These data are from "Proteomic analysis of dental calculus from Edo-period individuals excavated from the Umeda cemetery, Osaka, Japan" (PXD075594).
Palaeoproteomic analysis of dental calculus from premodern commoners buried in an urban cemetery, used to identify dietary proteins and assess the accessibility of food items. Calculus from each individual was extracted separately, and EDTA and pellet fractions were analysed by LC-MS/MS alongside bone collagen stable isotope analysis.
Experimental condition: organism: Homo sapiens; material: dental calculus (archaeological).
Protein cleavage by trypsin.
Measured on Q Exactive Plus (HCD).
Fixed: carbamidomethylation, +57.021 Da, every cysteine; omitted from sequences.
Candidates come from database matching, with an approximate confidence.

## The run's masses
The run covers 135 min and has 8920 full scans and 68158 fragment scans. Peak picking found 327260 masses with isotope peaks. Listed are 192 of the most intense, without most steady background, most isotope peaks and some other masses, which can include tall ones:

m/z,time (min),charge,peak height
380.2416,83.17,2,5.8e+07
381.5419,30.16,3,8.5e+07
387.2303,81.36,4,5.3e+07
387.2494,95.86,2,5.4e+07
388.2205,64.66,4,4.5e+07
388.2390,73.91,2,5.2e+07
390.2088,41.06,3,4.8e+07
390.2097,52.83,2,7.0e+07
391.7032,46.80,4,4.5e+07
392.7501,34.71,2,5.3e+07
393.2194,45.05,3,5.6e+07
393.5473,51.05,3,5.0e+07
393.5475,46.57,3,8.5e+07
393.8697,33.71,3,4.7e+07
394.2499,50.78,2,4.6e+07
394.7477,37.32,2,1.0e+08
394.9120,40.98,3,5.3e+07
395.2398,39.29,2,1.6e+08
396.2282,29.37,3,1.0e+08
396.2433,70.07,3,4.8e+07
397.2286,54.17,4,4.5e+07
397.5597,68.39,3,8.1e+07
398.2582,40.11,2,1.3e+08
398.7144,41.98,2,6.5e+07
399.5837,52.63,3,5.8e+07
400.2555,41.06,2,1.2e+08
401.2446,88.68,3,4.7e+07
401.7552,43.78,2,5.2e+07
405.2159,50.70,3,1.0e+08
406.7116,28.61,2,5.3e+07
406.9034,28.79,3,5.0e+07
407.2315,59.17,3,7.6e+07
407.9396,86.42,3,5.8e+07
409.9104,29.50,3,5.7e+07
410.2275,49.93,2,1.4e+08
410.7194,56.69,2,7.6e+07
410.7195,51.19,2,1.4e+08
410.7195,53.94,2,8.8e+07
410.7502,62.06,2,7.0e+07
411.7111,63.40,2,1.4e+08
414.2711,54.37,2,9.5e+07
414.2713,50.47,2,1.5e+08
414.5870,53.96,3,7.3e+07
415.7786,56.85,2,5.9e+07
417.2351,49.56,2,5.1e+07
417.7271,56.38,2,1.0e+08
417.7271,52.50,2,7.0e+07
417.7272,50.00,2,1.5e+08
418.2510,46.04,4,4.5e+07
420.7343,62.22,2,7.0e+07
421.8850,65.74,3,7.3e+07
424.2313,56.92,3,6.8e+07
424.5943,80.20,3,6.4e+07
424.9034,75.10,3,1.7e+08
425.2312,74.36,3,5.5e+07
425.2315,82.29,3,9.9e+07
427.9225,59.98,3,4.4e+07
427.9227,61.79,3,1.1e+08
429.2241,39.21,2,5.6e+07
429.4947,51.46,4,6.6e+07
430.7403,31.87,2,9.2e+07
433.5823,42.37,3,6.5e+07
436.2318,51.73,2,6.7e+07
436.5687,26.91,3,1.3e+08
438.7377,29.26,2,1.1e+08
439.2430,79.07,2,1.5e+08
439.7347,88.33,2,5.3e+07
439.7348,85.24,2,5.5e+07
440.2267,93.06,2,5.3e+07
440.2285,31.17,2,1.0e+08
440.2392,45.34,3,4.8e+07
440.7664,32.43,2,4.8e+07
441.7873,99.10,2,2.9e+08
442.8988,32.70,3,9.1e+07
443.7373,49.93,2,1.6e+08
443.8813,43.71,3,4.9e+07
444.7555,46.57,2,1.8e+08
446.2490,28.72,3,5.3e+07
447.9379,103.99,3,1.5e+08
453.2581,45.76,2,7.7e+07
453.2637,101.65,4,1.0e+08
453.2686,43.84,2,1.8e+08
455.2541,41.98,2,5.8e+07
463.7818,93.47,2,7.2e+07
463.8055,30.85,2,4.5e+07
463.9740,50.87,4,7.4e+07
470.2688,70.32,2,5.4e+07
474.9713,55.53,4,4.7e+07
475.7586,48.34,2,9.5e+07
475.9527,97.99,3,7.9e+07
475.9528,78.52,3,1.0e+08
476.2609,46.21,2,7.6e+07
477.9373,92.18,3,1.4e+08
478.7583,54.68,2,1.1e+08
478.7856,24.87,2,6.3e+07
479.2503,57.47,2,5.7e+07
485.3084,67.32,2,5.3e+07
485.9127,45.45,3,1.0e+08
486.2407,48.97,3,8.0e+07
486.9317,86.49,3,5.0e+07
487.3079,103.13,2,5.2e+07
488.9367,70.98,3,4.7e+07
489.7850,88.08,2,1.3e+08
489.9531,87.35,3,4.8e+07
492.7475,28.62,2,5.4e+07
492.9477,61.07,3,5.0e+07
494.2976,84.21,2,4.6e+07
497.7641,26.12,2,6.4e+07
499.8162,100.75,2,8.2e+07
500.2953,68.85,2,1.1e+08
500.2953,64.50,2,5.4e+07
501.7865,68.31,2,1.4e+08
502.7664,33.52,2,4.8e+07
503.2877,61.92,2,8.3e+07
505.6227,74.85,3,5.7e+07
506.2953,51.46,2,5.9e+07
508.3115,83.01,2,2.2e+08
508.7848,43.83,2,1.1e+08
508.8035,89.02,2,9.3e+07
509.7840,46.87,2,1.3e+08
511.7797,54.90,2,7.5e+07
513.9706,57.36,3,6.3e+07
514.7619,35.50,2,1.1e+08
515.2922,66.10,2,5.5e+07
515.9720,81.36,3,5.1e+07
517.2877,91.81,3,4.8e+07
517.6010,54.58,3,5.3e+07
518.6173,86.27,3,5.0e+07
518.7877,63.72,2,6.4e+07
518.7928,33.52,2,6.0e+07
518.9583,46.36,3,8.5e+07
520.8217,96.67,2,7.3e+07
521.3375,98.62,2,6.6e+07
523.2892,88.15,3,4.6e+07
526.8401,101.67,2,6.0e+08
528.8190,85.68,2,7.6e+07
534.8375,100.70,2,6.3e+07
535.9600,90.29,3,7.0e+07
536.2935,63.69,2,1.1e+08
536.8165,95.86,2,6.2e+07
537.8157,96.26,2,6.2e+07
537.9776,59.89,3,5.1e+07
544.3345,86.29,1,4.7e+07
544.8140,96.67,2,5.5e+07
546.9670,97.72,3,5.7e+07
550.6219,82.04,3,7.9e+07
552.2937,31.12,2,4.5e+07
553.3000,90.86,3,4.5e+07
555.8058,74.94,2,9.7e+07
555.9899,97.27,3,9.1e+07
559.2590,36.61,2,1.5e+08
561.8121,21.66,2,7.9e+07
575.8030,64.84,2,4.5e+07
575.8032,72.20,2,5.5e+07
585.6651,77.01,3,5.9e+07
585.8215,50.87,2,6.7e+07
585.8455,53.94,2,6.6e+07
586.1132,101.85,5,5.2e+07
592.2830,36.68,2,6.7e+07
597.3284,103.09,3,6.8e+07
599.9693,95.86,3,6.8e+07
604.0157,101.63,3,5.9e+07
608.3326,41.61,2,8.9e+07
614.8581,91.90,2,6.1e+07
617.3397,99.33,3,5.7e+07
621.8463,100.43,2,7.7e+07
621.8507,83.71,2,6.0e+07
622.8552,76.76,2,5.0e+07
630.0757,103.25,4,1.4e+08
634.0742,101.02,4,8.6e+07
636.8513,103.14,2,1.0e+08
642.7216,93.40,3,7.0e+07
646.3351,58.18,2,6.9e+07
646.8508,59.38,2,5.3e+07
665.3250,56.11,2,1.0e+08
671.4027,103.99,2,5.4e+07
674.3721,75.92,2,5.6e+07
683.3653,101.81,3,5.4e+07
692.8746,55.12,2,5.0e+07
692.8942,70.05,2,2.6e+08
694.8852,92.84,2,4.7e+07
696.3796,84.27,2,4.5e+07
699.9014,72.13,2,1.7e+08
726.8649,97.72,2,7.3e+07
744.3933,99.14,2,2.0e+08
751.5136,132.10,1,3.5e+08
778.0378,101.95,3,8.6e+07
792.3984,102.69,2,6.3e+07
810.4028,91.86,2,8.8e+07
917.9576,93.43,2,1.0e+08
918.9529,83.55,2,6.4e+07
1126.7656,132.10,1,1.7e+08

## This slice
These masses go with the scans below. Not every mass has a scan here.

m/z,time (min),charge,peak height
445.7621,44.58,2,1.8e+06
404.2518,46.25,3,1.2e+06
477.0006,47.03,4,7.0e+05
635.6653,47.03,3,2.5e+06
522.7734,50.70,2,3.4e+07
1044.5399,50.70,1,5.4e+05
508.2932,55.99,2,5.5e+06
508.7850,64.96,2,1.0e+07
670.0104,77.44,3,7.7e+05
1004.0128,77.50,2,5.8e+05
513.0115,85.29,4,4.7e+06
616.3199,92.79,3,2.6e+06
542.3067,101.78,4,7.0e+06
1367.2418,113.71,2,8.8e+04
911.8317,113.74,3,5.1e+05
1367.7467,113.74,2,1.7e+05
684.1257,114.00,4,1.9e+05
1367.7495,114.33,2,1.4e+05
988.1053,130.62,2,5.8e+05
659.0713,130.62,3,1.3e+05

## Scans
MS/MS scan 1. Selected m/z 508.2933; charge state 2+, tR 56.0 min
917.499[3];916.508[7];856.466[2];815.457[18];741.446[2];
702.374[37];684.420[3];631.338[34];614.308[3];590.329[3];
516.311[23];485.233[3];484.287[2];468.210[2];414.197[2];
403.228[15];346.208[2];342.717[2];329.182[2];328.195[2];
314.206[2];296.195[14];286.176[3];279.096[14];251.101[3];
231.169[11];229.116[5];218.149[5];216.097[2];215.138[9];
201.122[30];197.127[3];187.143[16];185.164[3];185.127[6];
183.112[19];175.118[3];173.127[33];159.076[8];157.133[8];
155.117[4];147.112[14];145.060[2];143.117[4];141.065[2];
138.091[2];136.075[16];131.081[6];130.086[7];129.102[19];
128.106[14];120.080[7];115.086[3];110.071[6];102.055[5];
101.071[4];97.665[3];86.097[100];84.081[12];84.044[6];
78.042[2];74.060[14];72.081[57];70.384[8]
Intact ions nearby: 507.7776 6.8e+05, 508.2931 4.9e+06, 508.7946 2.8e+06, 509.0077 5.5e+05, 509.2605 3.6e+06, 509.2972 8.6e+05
Annotated peaks: imm. V 72.081, imm. T 74.060, imm. Q-NH3 84.044, imm. K-NH3 84.081, imm. L/I 86.097, imm. Q 101.071, y1-H2O 129.102, y1-NH3 130.086, y1 147.112, int. LA-CO 157.133, a2 173.127, b2-H2O 183.112, int. LA 185.127, int. TL-CO 187.143, int. TL-H2O 197.127, b2 201.122, int. TL 215.138, y2 218.149, int. DL 229.116, int. TLA 286.176, b3-H2O 296.195, b3 314.206, y3-H2O 328.195, y3-NH3 329.182, y3 346.208, y4 403.228, int. DLGQ 414.197, y5 516.311, y6-NH3 614.308, y6 631.338, y7 702.374, y8 815.457, y9 916.508
Best candidate: VTLADLGQAK (0.99)

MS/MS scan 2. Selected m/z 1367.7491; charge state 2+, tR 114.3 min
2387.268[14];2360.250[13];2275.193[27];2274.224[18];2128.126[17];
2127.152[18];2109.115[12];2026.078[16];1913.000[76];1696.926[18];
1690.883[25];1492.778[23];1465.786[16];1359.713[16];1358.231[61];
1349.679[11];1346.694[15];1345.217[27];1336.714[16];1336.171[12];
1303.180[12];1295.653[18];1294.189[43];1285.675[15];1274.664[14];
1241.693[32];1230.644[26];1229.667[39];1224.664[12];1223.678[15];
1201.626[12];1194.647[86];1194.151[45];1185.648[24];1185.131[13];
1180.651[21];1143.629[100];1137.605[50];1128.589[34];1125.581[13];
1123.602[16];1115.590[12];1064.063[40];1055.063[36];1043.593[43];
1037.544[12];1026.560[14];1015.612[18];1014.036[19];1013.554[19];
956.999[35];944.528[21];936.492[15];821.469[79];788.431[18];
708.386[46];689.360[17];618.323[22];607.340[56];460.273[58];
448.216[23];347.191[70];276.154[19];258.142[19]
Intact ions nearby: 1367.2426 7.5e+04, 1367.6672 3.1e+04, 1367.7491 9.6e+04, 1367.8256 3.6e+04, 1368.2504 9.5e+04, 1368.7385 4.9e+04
Annotated peaks: y2-H2O 258.142, y2 276.154, y3 347.191, b4 448.216, y4 460.273, y5 607.340, b6 618.323, b7 689.360, y6 708.386, b8 788.431, y7 821.469, y8 936.492, b9 944.528, b19^2+ 956.999, b20^2+ 1013.554, b10-NH3 1026.560, y9 1037.544, b10 1043.593, b21-H2O^2+ 1055.063, b21^2+ 1064.063, b11-NH3 1123.602, b22-H2O^2+ 1128.589, b22^2+ 1137.605, y22^2+ 1143.629, b23-H2O^2+ 1185.131, b23-NH3^2+ 1185.648, b23^2+ 1194.151, b23^2+ iso1 1194.647, b12-H2O 1223.678, b12-NH3 1224.664, b24^2+ 1229.667, b12 1241.693, y24^2+ 1274.664, b25-NH3^2+ 1285.675, b25^2+ 1294.189, prec-H2O^2+ 1358.231, y14 1492.778, y16 1690.883, b17 1696.926, b19 1913.000, b20 2026.078, b21-H2O 2109.115, b21 2127.152, b22 2274.224, b23 2387.268
Best candidate: GKFDGLAVRVPTPTGSLTDLTFIAEK as its M+1 isotope (0.99)

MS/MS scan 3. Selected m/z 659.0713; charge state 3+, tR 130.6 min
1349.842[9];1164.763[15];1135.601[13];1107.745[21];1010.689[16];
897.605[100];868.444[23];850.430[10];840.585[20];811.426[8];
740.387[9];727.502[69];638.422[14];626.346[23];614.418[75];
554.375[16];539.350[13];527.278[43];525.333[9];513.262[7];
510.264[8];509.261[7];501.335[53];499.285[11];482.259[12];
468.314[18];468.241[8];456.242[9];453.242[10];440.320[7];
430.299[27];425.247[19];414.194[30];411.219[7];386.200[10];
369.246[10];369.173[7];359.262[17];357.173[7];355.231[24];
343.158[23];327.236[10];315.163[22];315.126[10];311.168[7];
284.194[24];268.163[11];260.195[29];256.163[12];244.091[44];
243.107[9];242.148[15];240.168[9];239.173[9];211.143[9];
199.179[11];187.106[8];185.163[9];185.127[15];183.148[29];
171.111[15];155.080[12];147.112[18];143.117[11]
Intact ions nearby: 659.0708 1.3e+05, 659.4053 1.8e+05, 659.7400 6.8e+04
Annotated peaks: int. VA-CO 143.117, y1 147.112, int. GP 155.080, int. VA 171.111, int. PI-CO 183.148, int. AL 185.127, int. PI 211.143, int. AAV 242.148, int. GGAG 243.107, b3 244.091, int. LAA 256.163, y2 260.195, int. GPI 268.163, int. VAL 284.194, a4 315.163, b4 343.158, int. LAAV 355.231, y3 359.262, int. LLAA 369.246, a5 386.200, b5 414.194, y4 430.299, a6 499.285, y5 501.335, b6 527.278, y11^2+ 554.375, y6 614.418, b7 626.346, y7 727.502, b9 740.387, b10 811.426, y8 840.585, b11-H2O 850.430, b11 868.444, y9 897.605, y10 1010.689, y11 1107.745, b14 1135.601, y12 1164.763, y15 1349.842
Best candidate: AGDVALVGGAGPIGLLLAAVLK (0.99)

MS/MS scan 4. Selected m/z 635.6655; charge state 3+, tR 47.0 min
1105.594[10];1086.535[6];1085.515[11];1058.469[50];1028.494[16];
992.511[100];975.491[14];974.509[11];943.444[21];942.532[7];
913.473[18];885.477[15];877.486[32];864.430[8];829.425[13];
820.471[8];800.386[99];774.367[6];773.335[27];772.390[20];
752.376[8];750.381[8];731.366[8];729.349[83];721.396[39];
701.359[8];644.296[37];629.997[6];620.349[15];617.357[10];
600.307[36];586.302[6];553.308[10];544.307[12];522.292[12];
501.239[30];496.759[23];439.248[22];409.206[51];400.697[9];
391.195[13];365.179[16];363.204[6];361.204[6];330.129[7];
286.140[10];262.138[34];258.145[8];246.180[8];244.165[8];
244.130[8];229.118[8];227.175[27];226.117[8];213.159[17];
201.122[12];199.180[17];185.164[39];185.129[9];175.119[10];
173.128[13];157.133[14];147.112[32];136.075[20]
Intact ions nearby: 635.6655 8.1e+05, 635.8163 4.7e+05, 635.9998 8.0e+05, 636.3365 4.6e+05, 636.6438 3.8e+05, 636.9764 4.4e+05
Annotated peaks: imm. Y 136.075, y1 147.112, int. AI-CO 157.133, int. VT-CO 173.128, int. AI 185.129, int. VT 201.122, int. EV 229.118, y2 244.165, int. GVT 258.145, int. GEV 286.140, y6^2+ 361.204, b7^2+ 365.179, b8^2+ 400.697, y8^2+ 439.248, y9^2+ 496.759, b5 501.239, b6 600.307, y5 620.349, a7 701.359, y6 721.396, b7 729.349, a8 772.390, b8 800.386, y7 820.471, y8 877.486, a9 885.477, b9 913.473, y9-H2O 974.509, y9-NH3 975.491, y9 992.511, b10 1028.494, b11 1085.515, y10 1105.594
Best candidate: RASGEVEAIDGVTGRYPK (0.99)

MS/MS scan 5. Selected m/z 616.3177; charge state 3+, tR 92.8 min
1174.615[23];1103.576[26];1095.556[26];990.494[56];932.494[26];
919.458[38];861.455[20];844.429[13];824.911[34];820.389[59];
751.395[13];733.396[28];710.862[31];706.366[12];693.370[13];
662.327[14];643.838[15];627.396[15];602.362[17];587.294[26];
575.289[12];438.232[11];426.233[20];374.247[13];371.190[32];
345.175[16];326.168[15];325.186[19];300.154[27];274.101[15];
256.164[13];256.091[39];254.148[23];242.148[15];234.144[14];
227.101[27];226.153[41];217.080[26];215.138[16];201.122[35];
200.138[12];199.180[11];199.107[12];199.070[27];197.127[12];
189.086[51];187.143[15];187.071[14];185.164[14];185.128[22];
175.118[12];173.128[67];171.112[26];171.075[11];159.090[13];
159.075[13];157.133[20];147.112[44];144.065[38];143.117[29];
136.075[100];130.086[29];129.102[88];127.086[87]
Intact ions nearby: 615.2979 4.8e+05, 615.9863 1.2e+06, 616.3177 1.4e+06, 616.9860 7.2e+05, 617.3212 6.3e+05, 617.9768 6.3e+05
Annotated peaks: y1-H2O 129.102, y1-NH3 130.086, imm. Y 136.075, y1 147.112, a2 189.086, b2-H2O 199.070, b2 217.080, b3-H2O 256.091, int. ALA 256.164, b3 274.101, int. DAL 300.154, int. VGTS 345.175, int. DALA 371.190, y4 438.232, y5 575.289, y6 662.327, y8 820.389, y9 919.458, y10 990.494, y11 1103.576, y12 1174.615
Best candidate: DTGVDALAIAVGTSHGAYK as its M+1 isotope (0.99)

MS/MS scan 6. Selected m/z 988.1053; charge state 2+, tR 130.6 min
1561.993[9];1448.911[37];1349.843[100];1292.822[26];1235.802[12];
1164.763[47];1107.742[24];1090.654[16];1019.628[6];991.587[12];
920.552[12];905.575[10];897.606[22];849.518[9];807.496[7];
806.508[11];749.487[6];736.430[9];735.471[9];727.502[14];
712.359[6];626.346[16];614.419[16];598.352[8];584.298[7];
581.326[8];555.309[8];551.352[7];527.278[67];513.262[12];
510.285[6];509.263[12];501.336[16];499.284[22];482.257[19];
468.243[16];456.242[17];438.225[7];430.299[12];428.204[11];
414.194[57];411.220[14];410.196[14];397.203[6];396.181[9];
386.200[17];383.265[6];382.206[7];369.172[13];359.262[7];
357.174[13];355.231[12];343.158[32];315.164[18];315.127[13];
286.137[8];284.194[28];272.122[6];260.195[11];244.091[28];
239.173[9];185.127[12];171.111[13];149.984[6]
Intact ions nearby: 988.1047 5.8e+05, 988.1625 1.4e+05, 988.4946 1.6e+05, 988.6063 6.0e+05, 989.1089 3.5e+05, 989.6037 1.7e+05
Same neutral mass as scan 3, at another charge and at about the same time. The peaks in common include that scan's y4, y5, y6, y7, y9, y11, y12 and y15.
Annotated peaks: int. VA 171.111, int. AL 185.127, b3 244.091, y2 260.195, int. GDV 272.122, int. VAL 284.194, int. DVA 286.137, a4 315.164, b4 343.158, int. LAAV 355.231, y3 359.262, int. VALV 383.265, a5 386.200, b5-H2O 396.181, b5 414.194, y4 430.299, a6 499.284, y5 501.336, b6-H2O 509.263, b6 527.278, a7 598.352, y6 614.419, b7 626.346, y7 727.502, y9 897.606, y11 1107.742, y12 1164.763, y13 1235.802, y14 1292.822, y15 1349.843, y16 1448.911, y17 1561.993
Best candidate: AGDVALVGGAGPIGLLLAAVLK (0.99)

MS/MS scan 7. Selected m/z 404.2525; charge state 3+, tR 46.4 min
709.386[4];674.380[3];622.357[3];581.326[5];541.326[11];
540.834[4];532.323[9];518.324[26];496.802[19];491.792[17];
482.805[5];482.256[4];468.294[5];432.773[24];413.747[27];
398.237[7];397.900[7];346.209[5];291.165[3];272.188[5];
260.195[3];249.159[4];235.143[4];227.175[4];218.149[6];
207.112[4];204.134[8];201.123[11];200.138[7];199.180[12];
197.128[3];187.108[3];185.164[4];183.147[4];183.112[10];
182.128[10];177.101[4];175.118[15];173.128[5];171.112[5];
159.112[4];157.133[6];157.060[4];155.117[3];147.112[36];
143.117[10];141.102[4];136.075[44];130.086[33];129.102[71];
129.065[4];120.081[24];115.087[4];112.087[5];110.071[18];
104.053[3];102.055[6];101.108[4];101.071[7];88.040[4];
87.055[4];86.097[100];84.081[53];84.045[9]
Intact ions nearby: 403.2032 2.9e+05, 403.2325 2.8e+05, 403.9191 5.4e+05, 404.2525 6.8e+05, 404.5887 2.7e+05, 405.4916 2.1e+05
Annotated peaks: imm. K-NH3 84.081, imm. L/I 86.097, imm. D 88.040, int. AG-CO 101.071, imm. K 101.108, imm. R-NH3 112.087, int. AG 129.065, y1-H2O 129.102, y1-NH3 130.086, y1 147.112, b3-H2O^2+ 175.118, int. LL-CO 199.180, y2-H2O 200.138, y2-NH3 201.123, y2 218.149, int. LL 227.175, y4 346.209, b7^2+ 432.773, b8^2+ 468.294, b9^2+ 496.802, b10^2+ 532.323
Best candidate: RIPRLLDAGAK as its M+1 isotope (0.60)

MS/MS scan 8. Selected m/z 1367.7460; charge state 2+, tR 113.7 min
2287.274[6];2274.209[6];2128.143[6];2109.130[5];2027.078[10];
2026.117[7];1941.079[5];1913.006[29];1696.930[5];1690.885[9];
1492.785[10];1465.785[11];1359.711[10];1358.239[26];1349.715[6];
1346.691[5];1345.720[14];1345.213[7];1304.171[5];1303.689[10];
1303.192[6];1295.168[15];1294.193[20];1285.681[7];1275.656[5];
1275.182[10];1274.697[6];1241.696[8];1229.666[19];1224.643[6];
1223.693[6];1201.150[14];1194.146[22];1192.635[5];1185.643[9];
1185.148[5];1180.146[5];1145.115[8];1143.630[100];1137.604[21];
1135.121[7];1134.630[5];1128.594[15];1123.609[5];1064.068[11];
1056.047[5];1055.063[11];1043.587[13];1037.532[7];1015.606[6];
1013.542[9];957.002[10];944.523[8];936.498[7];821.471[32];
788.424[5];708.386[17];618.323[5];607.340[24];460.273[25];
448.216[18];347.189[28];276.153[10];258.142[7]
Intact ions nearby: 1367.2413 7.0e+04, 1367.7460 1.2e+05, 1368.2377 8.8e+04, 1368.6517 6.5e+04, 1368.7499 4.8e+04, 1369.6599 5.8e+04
Annotated peaks: y2-H2O 258.142, y2 276.153, y3 347.189, b4 448.216, y4 460.273, y5 607.340, b6 618.323, y6 708.386, b8 788.424, y7 821.471, y8 936.498, b9 944.523, b19^2+ 957.002, b20^2+ 1013.542, y9 1037.532, b10 1043.587, b21-H2O^2+ 1055.063, b21^2+ 1064.068, b11-NH3 1123.609, b22-H2O^2+ 1128.594, y22-H2O^2+ 1134.630, y22-NH3^2+ 1135.121, b22^2+ 1137.604, y22^2+ 1143.630, b23-H2O^2+ 1185.148, b23-NH3^2+ 1185.643, y23-NH3^2+ 1192.635, b23^2+ 1194.146, y23^2+ 1201.150, b12-H2O 1223.693, b24^2+ 1229.666, b12 1241.696, y24^2+ 1274.697, b25-NH3^2+ 1285.681, b25^2+ 1294.193, prec-H2O^2+ 1358.239, y14 1492.785, y16 1690.885, b17 1696.930, b19 1913.006, y19-H2O 2027.078, b21-H2O 2109.130, b22 2274.209
Best candidate: GKFDGLAVRVPTPTGSLTDLTFIAEK as its M+1 isotope (0.99)

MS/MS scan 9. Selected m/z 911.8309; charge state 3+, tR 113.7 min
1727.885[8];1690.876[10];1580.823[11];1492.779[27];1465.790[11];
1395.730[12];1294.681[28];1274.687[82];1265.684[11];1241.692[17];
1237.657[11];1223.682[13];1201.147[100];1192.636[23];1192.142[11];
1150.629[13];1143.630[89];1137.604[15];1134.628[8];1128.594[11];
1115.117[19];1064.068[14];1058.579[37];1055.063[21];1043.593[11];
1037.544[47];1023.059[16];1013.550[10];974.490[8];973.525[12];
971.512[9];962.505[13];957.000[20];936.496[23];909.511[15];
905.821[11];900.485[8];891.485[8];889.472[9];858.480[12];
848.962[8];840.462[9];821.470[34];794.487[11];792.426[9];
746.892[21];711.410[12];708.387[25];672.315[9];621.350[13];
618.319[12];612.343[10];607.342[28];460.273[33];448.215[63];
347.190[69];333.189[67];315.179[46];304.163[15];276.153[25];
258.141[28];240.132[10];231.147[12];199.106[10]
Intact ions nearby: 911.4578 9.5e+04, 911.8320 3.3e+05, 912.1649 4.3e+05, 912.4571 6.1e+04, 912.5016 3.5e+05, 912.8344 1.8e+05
Annotated peaks: int. PT 199.106, y2-H2O 258.141, y2 276.153, b3-H2O 315.179, b3 333.189, y3 347.190, b4 448.215, y4 460.273, y5 607.342, b12-H2O^2+ 612.343, b6 618.319, b12^2+ 621.350, y6 708.387, y14^2+ 746.892, b16^2+ 792.426, y7 821.470, b17^2+ 848.962, prec-H2O^3+ 905.821, y8 936.496, b19^2+ 957.000, y18^2+ 973.525, b20^2+ 1013.550, y19^2+ 1023.059, y9 1037.544, b10 1043.593, b21-H2O^2+ 1055.063, y20^2+ 1058.579, b21^2+ 1064.068, y21^2+ 1115.117, b22-H2O^2+ 1128.594, y22-H2O^2+ 1134.628, b22^2+ 1137.604, y22^2+ 1143.630, y10 1150.629, y23-H2O^2+ 1192.142, y23-NH3^2+ 1192.636, y23^2+ 1201.147, b12-H2O 1223.682, y11 1237.657, b12 1241.692, y24^2+ 1274.687, y12 1294.681, y13 1395.730, y14 1492.779, y16 1690.876
Best candidate: GKFDGLAVRVPTPTGSLTDLTFIAEK (0.99)

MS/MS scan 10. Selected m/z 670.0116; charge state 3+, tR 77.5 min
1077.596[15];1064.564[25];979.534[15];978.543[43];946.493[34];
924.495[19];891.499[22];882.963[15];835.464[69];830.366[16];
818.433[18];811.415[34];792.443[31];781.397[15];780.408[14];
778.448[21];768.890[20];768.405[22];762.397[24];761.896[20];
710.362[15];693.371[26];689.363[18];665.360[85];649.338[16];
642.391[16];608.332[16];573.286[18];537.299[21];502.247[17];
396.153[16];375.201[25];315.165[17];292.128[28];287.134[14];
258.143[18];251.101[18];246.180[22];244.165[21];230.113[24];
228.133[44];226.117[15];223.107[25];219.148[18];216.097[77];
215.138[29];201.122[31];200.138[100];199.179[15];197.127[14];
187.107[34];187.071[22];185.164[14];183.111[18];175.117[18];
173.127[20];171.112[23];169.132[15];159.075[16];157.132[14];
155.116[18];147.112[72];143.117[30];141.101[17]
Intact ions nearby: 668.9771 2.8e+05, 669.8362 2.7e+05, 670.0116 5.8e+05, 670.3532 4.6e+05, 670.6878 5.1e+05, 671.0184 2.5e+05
Annotated peaks: y1 147.112, b2 216.097, int. GGI 228.133, y2 246.180, int. TQG 287.134, int. GAY 292.128, b3 315.165, y4 537.299, y5 608.332, y6 665.360, y7 778.448, b10 830.366, y8 835.464, y9-NH3 946.493, y10 1064.564
Best candidate: TNVGSGEAGGITQGIGAYQVK as its M+1 isotope (0.99)

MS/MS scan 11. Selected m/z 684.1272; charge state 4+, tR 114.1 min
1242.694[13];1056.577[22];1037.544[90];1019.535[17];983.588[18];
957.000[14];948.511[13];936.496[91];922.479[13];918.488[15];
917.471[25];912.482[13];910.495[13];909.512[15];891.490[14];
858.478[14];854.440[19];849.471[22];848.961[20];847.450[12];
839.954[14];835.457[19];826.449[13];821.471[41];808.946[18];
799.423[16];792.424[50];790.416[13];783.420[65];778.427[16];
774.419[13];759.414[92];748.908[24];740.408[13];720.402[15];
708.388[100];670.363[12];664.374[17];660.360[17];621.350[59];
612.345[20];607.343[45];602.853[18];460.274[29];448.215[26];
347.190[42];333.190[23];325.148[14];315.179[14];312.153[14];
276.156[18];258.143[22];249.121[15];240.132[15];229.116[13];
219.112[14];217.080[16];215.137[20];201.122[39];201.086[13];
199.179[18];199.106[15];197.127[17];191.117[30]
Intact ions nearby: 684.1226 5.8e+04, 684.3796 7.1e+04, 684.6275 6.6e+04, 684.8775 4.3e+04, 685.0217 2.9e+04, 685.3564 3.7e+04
The same neutral mass as scan 9, in a different charge state and at about the same time. Recurring here: that scan's y2, y3, y4, y5, y6, y7, y8 and y9.
Annotated peaks: int. VP 197.127, int. PT 199.106, int. AE 201.086, int. SL 201.122, int. LT 215.137, int. TD 217.080, int. DL 229.116, int. TF 249.121, y2-H2O 258.143, y2 276.156, b3-H2O 315.179, b3 333.190, y3 347.190, b4 448.215, y4 460.274, y5 607.343, b12-H2O^2+ 612.345, b12^2+ 621.350, y6 708.388, b14^2+ 720.402, b15^2+ 748.908, b16-H2O^2+ 783.420, b16^2+ 792.424, y7 821.471, b17-H2O^2+ 839.954, b17^2+ 848.961, y8-H2O 918.488, y8 936.496, b19^2+ 957.000, y9-H2O 1019.535, y9 1037.544
Best candidate: GKFDGLAVRVPTPTGSLTDLTFIAEK (0.99)

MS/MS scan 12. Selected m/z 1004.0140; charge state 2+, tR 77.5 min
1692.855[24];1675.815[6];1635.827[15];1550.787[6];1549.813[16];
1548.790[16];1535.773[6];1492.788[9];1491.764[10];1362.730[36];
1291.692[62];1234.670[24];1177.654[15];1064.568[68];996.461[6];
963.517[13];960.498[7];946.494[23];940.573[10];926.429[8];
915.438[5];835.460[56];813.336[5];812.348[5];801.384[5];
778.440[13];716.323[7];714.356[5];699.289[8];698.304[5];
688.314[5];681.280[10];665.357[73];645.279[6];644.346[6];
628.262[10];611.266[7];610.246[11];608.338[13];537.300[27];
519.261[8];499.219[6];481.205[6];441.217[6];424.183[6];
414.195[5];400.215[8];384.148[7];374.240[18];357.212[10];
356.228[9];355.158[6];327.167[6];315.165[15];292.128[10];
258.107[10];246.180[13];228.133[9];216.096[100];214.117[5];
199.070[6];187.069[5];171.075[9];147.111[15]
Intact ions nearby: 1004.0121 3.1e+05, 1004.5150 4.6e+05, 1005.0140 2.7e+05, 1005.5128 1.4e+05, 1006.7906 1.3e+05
Annotated peaks: y1 147.111, int. GE 187.069, b2-NH3 199.070, int. NV 214.117, b2 216.096, int. QV 228.133, y2 246.180, int. GEA 258.107, int. YQ 292.128, b3 315.165, b4-NH3 355.158, y3-H2O 356.228, y3-NH3 357.212, y3 374.240, int. GITQ 400.215, y4 537.300, y5 608.338, b7 645.279, y6 665.357, b8-H2O 698.304, b8-NH3 699.289, b8 716.323, y7 778.440, b10-H2O 812.348, b10-NH3 813.336, y8 835.460, y9-NH3 946.494, y9 963.517, y10 1064.568, y11 1177.654, y12 1234.670, y13 1291.692, y14 1362.730, y15 1491.764, y16 1548.790, y17 1635.827, y18-NH3 1675.815, y18 1692.855
Best candidate: TNVGSGEAGGITQGIGAYQVK (0.99)

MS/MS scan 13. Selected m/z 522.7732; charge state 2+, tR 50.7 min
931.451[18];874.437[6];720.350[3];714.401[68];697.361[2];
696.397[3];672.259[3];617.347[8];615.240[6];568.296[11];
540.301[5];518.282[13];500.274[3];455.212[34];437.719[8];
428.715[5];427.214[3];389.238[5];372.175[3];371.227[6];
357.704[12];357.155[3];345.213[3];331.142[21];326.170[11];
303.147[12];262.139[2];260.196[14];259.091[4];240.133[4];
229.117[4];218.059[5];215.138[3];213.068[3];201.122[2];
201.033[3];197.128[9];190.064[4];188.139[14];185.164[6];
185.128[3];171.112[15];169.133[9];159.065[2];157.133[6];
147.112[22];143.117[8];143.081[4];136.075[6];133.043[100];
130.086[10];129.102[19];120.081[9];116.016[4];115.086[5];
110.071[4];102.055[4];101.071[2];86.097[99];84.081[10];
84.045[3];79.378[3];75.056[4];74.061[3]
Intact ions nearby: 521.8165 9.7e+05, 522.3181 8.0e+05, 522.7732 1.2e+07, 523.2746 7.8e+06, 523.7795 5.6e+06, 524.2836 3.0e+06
Annotated peaks: imm. E-H2O 84.045, imm. K-NH3 84.081, imm. L/I 86.097, imm. E 102.055, y1-H2O 129.102, y1-NH3 130.086, imm. C(cam) 133.043, a2 143.117, y1 147.112, int. PV-CO 169.133, b2 171.112, int. GC-CO 190.064, int. PV 197.128, int. VE-CO 201.122, int. GC 218.059, int. VE 229.117, int. EE 259.091, y2 260.196, a3 303.147, int. PVE 326.170, b3 331.142, int. CPV 357.155, y6^2+ 357.704, y3-H2O 371.227, int. EEI 372.175, y3 389.238, y7-H2O^2+ 428.715, y7^2+ 437.719, int. PVEE 455.212, y4-H2O 500.274, y4 518.282, int. PVEEI 568.296, y5 617.347, y6-H2O 696.397, y6 714.401, y7 874.437, y8 931.451
Best candidate: LGCPVEEIK (0.99)

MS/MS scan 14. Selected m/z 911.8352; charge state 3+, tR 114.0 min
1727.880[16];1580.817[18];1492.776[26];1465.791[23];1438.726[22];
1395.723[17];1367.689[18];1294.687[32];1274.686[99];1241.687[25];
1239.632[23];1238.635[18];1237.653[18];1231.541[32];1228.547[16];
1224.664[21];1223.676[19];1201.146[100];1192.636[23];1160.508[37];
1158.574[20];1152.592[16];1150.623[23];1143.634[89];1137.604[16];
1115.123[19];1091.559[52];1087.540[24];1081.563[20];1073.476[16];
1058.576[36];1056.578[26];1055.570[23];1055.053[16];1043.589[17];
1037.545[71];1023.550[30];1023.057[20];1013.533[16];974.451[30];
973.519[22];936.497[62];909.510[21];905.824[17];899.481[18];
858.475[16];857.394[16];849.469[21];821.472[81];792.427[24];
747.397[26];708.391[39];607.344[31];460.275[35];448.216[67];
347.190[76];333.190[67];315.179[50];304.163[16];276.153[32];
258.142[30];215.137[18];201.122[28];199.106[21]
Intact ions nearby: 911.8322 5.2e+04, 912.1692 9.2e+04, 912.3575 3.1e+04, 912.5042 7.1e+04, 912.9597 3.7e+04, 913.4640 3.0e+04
The same neutral mass as scan 11, at another charge and at about the same time. Recurring here: that scan's y2, y3, y4, y5, y6, y7, y8 and y9.
Annotated peaks: int. PT 199.106, int. SL 201.122, int. LT 215.137, y2-H2O 258.142, y2 276.153, b3-H2O 315.179, b3 333.190, y3 347.190, b4 448.216, y4 460.275, y5 607.344, y6 708.391, b16^2+ 792.427, y7 821.472, b18^2+ 899.481, prec-H2O^3+ 905.824, y8 936.497, y18^2+ 973.519, b20^2+ 1013.533, y19^2+ 1023.057, y19^2+ iso1 1023.550, y9 1037.545, b10 1043.589, b21-H2O^2+ 1055.053, b21-NH3^2+ 1055.570, y20^2+ 1058.576, y21^2+ 1115.123, b22^2+ 1137.604, y22^2+ 1143.634, y10 1150.623, y23-NH3^2+ 1192.636, y23^2+ 1201.146, b12-H2O 1223.676, b12-NH3 1224.664, y11 1237.653, b12 1241.687, y24^2+ 1274.686, y12 1294.687, y13 1395.723, y14 1492.776
Best candidate: GKFDGLAVRVPTPTGSLTDLTFIAEK (0.99)

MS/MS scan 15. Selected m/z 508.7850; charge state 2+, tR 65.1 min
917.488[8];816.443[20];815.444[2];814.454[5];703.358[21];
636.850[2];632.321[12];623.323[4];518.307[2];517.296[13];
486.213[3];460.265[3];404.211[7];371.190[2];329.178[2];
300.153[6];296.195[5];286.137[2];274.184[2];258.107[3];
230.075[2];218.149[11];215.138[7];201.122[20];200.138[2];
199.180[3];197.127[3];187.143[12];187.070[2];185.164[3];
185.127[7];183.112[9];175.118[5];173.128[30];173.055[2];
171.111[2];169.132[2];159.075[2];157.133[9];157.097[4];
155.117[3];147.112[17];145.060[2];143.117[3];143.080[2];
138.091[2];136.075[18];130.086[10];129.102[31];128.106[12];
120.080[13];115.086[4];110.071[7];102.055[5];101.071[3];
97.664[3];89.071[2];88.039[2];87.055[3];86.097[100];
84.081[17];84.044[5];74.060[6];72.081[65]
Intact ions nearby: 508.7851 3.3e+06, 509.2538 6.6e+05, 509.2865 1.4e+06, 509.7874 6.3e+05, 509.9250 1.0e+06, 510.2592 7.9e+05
Relative to scan 1, the neutral mass is about 0.98 Da heavier. The peaks in common include that scan's b2, y1 and y2. Moved by the same mass: scan 1's y4 to 404.211, y5 to 517.296, y6 to 632.321, y7 to 703.358, y8 to 816.443.
Annotated peaks: imm. V 72.081, imm. T 74.060, imm. K-NH3 84.081, imm. L/I 86.097, imm. D 88.039, y1-H2O 129.102, y1-NH3 130.086, int. LG-CO 143.117, y1 147.112, int. LA-CO 157.133, int. AD-CO 159.075, int. LG 171.111, a2 173.128, b2-H2O 183.112, int. LA 185.127, int. AD 187.070, int. TL-CO 187.143, int. TL-H2O 197.127, y2-H2O 200.138, b2 201.122, int. TL 215.138, y2 218.149, int. GQ[+0.9840]A 258.107, int. DLG 286.137, b3-H2O 296.195, int. LAD 300.153, y3-H2O 329.178, int. LGQ[+0.9840]A 371.190, y4 404.211, y5 517.296, y6 632.321, y7 703.358, y8 816.443, y9 917.488
Best candidate: VTLADLGQ[+0.9840]AK (0.98)

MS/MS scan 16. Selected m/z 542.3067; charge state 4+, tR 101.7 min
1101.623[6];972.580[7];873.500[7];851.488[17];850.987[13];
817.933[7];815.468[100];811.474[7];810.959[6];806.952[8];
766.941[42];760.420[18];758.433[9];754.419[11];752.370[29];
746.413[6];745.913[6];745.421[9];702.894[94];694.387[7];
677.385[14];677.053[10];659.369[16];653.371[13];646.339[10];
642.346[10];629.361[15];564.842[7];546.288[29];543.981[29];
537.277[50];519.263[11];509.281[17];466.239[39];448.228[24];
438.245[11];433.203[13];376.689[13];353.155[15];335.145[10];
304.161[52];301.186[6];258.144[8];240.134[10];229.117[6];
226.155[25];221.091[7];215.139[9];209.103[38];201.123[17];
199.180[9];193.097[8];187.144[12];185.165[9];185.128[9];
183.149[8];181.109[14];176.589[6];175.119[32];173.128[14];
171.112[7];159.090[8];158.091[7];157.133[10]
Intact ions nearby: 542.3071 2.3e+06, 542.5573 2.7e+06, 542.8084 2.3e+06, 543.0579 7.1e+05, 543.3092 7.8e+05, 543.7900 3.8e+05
Annotated peaks: int. LA-CO 157.133, y1-NH3 158.091, int. SL-CO 173.128, y1 175.119, a2 181.109, int. LA 185.128, int. LT-CO 187.144, int. SL 201.123, b2 209.103, int. LT 215.139, int. PK 226.155, int. GSL-H2O 240.134, int. GSL 258.144, y2 304.161, b4-H2O 335.145, b4 353.155, y3 433.203, a5 438.245, b5-H2O 448.228, b5 466.239, a6 509.281, b6-H2O 519.263, b6 537.277, y13^3+ 543.981, y4 546.288, y9^2+ 564.842, y10^2+ 629.361, y5-NH3 642.346, y17^3+ 653.371, y5 659.369, y18^3+ 677.053, y18^3+ iso1 677.385, y11-NH3^2+ 694.387, y11^2+ 702.894, b14-H2O^2+ 745.421, b14-NH3^2+ 745.913, b14-NH3^2+ iso1 746.413, b14^2+ 754.419, y12-NH3^2+ 758.433, y6 760.420, y12^2+ 766.941, y13-NH3^2+ 806.952, b15^2+ 810.959, y13^2+ 815.468, y14^2+ 850.987, y14^2+ iso1 851.488, y7 873.500
Best candidate: HAGSLAPKFERVLTILEER (0.99)

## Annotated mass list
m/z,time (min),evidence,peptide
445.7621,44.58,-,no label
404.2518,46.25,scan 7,RIPRLLDAGAK as its M+1 isotope (uncertain)
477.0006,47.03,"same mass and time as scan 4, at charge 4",RASGEVEAIDGVTGRYPK
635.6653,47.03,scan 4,RASGEVEAIDGVTGRYPK
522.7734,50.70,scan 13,LGCPVEEIK
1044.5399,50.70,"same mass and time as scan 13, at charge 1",LGCPVEEIK
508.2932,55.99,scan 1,VTLADLGQAK
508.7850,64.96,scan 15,VTLADLGQ[+0.9840]AK
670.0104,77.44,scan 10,TNVGSGEAGGITQGIGAYQVK as its M+1 isotope
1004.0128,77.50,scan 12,TNVGSGEAGGITQGIGAYQVK
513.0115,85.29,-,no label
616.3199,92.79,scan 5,DTGVDALAIAVGTSHGAYK as its M+1 isotope
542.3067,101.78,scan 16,HAGSLAPKFERVLTILEER
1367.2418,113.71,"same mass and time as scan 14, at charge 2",GKFDGLAVRVPTPTGSLTDLTFIAEK
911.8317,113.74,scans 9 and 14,GKFDGLAVRVPTPTGSLTDLTFIAEK
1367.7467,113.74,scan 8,GKFDGLAVRVPTPTGSLTDLTFIAEK as its M+1 isotope
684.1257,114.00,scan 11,GKFDGLAVRVPTPTGSLTDLTFIAEK
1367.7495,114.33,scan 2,GKFDGLAVRVPTPTGSLTDLTFIAEK as its M+1 isotope
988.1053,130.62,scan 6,AGDVALVGGAGPIGLLLAAVLK
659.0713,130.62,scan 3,AGDVALVGGAGPIGLLLAAVLK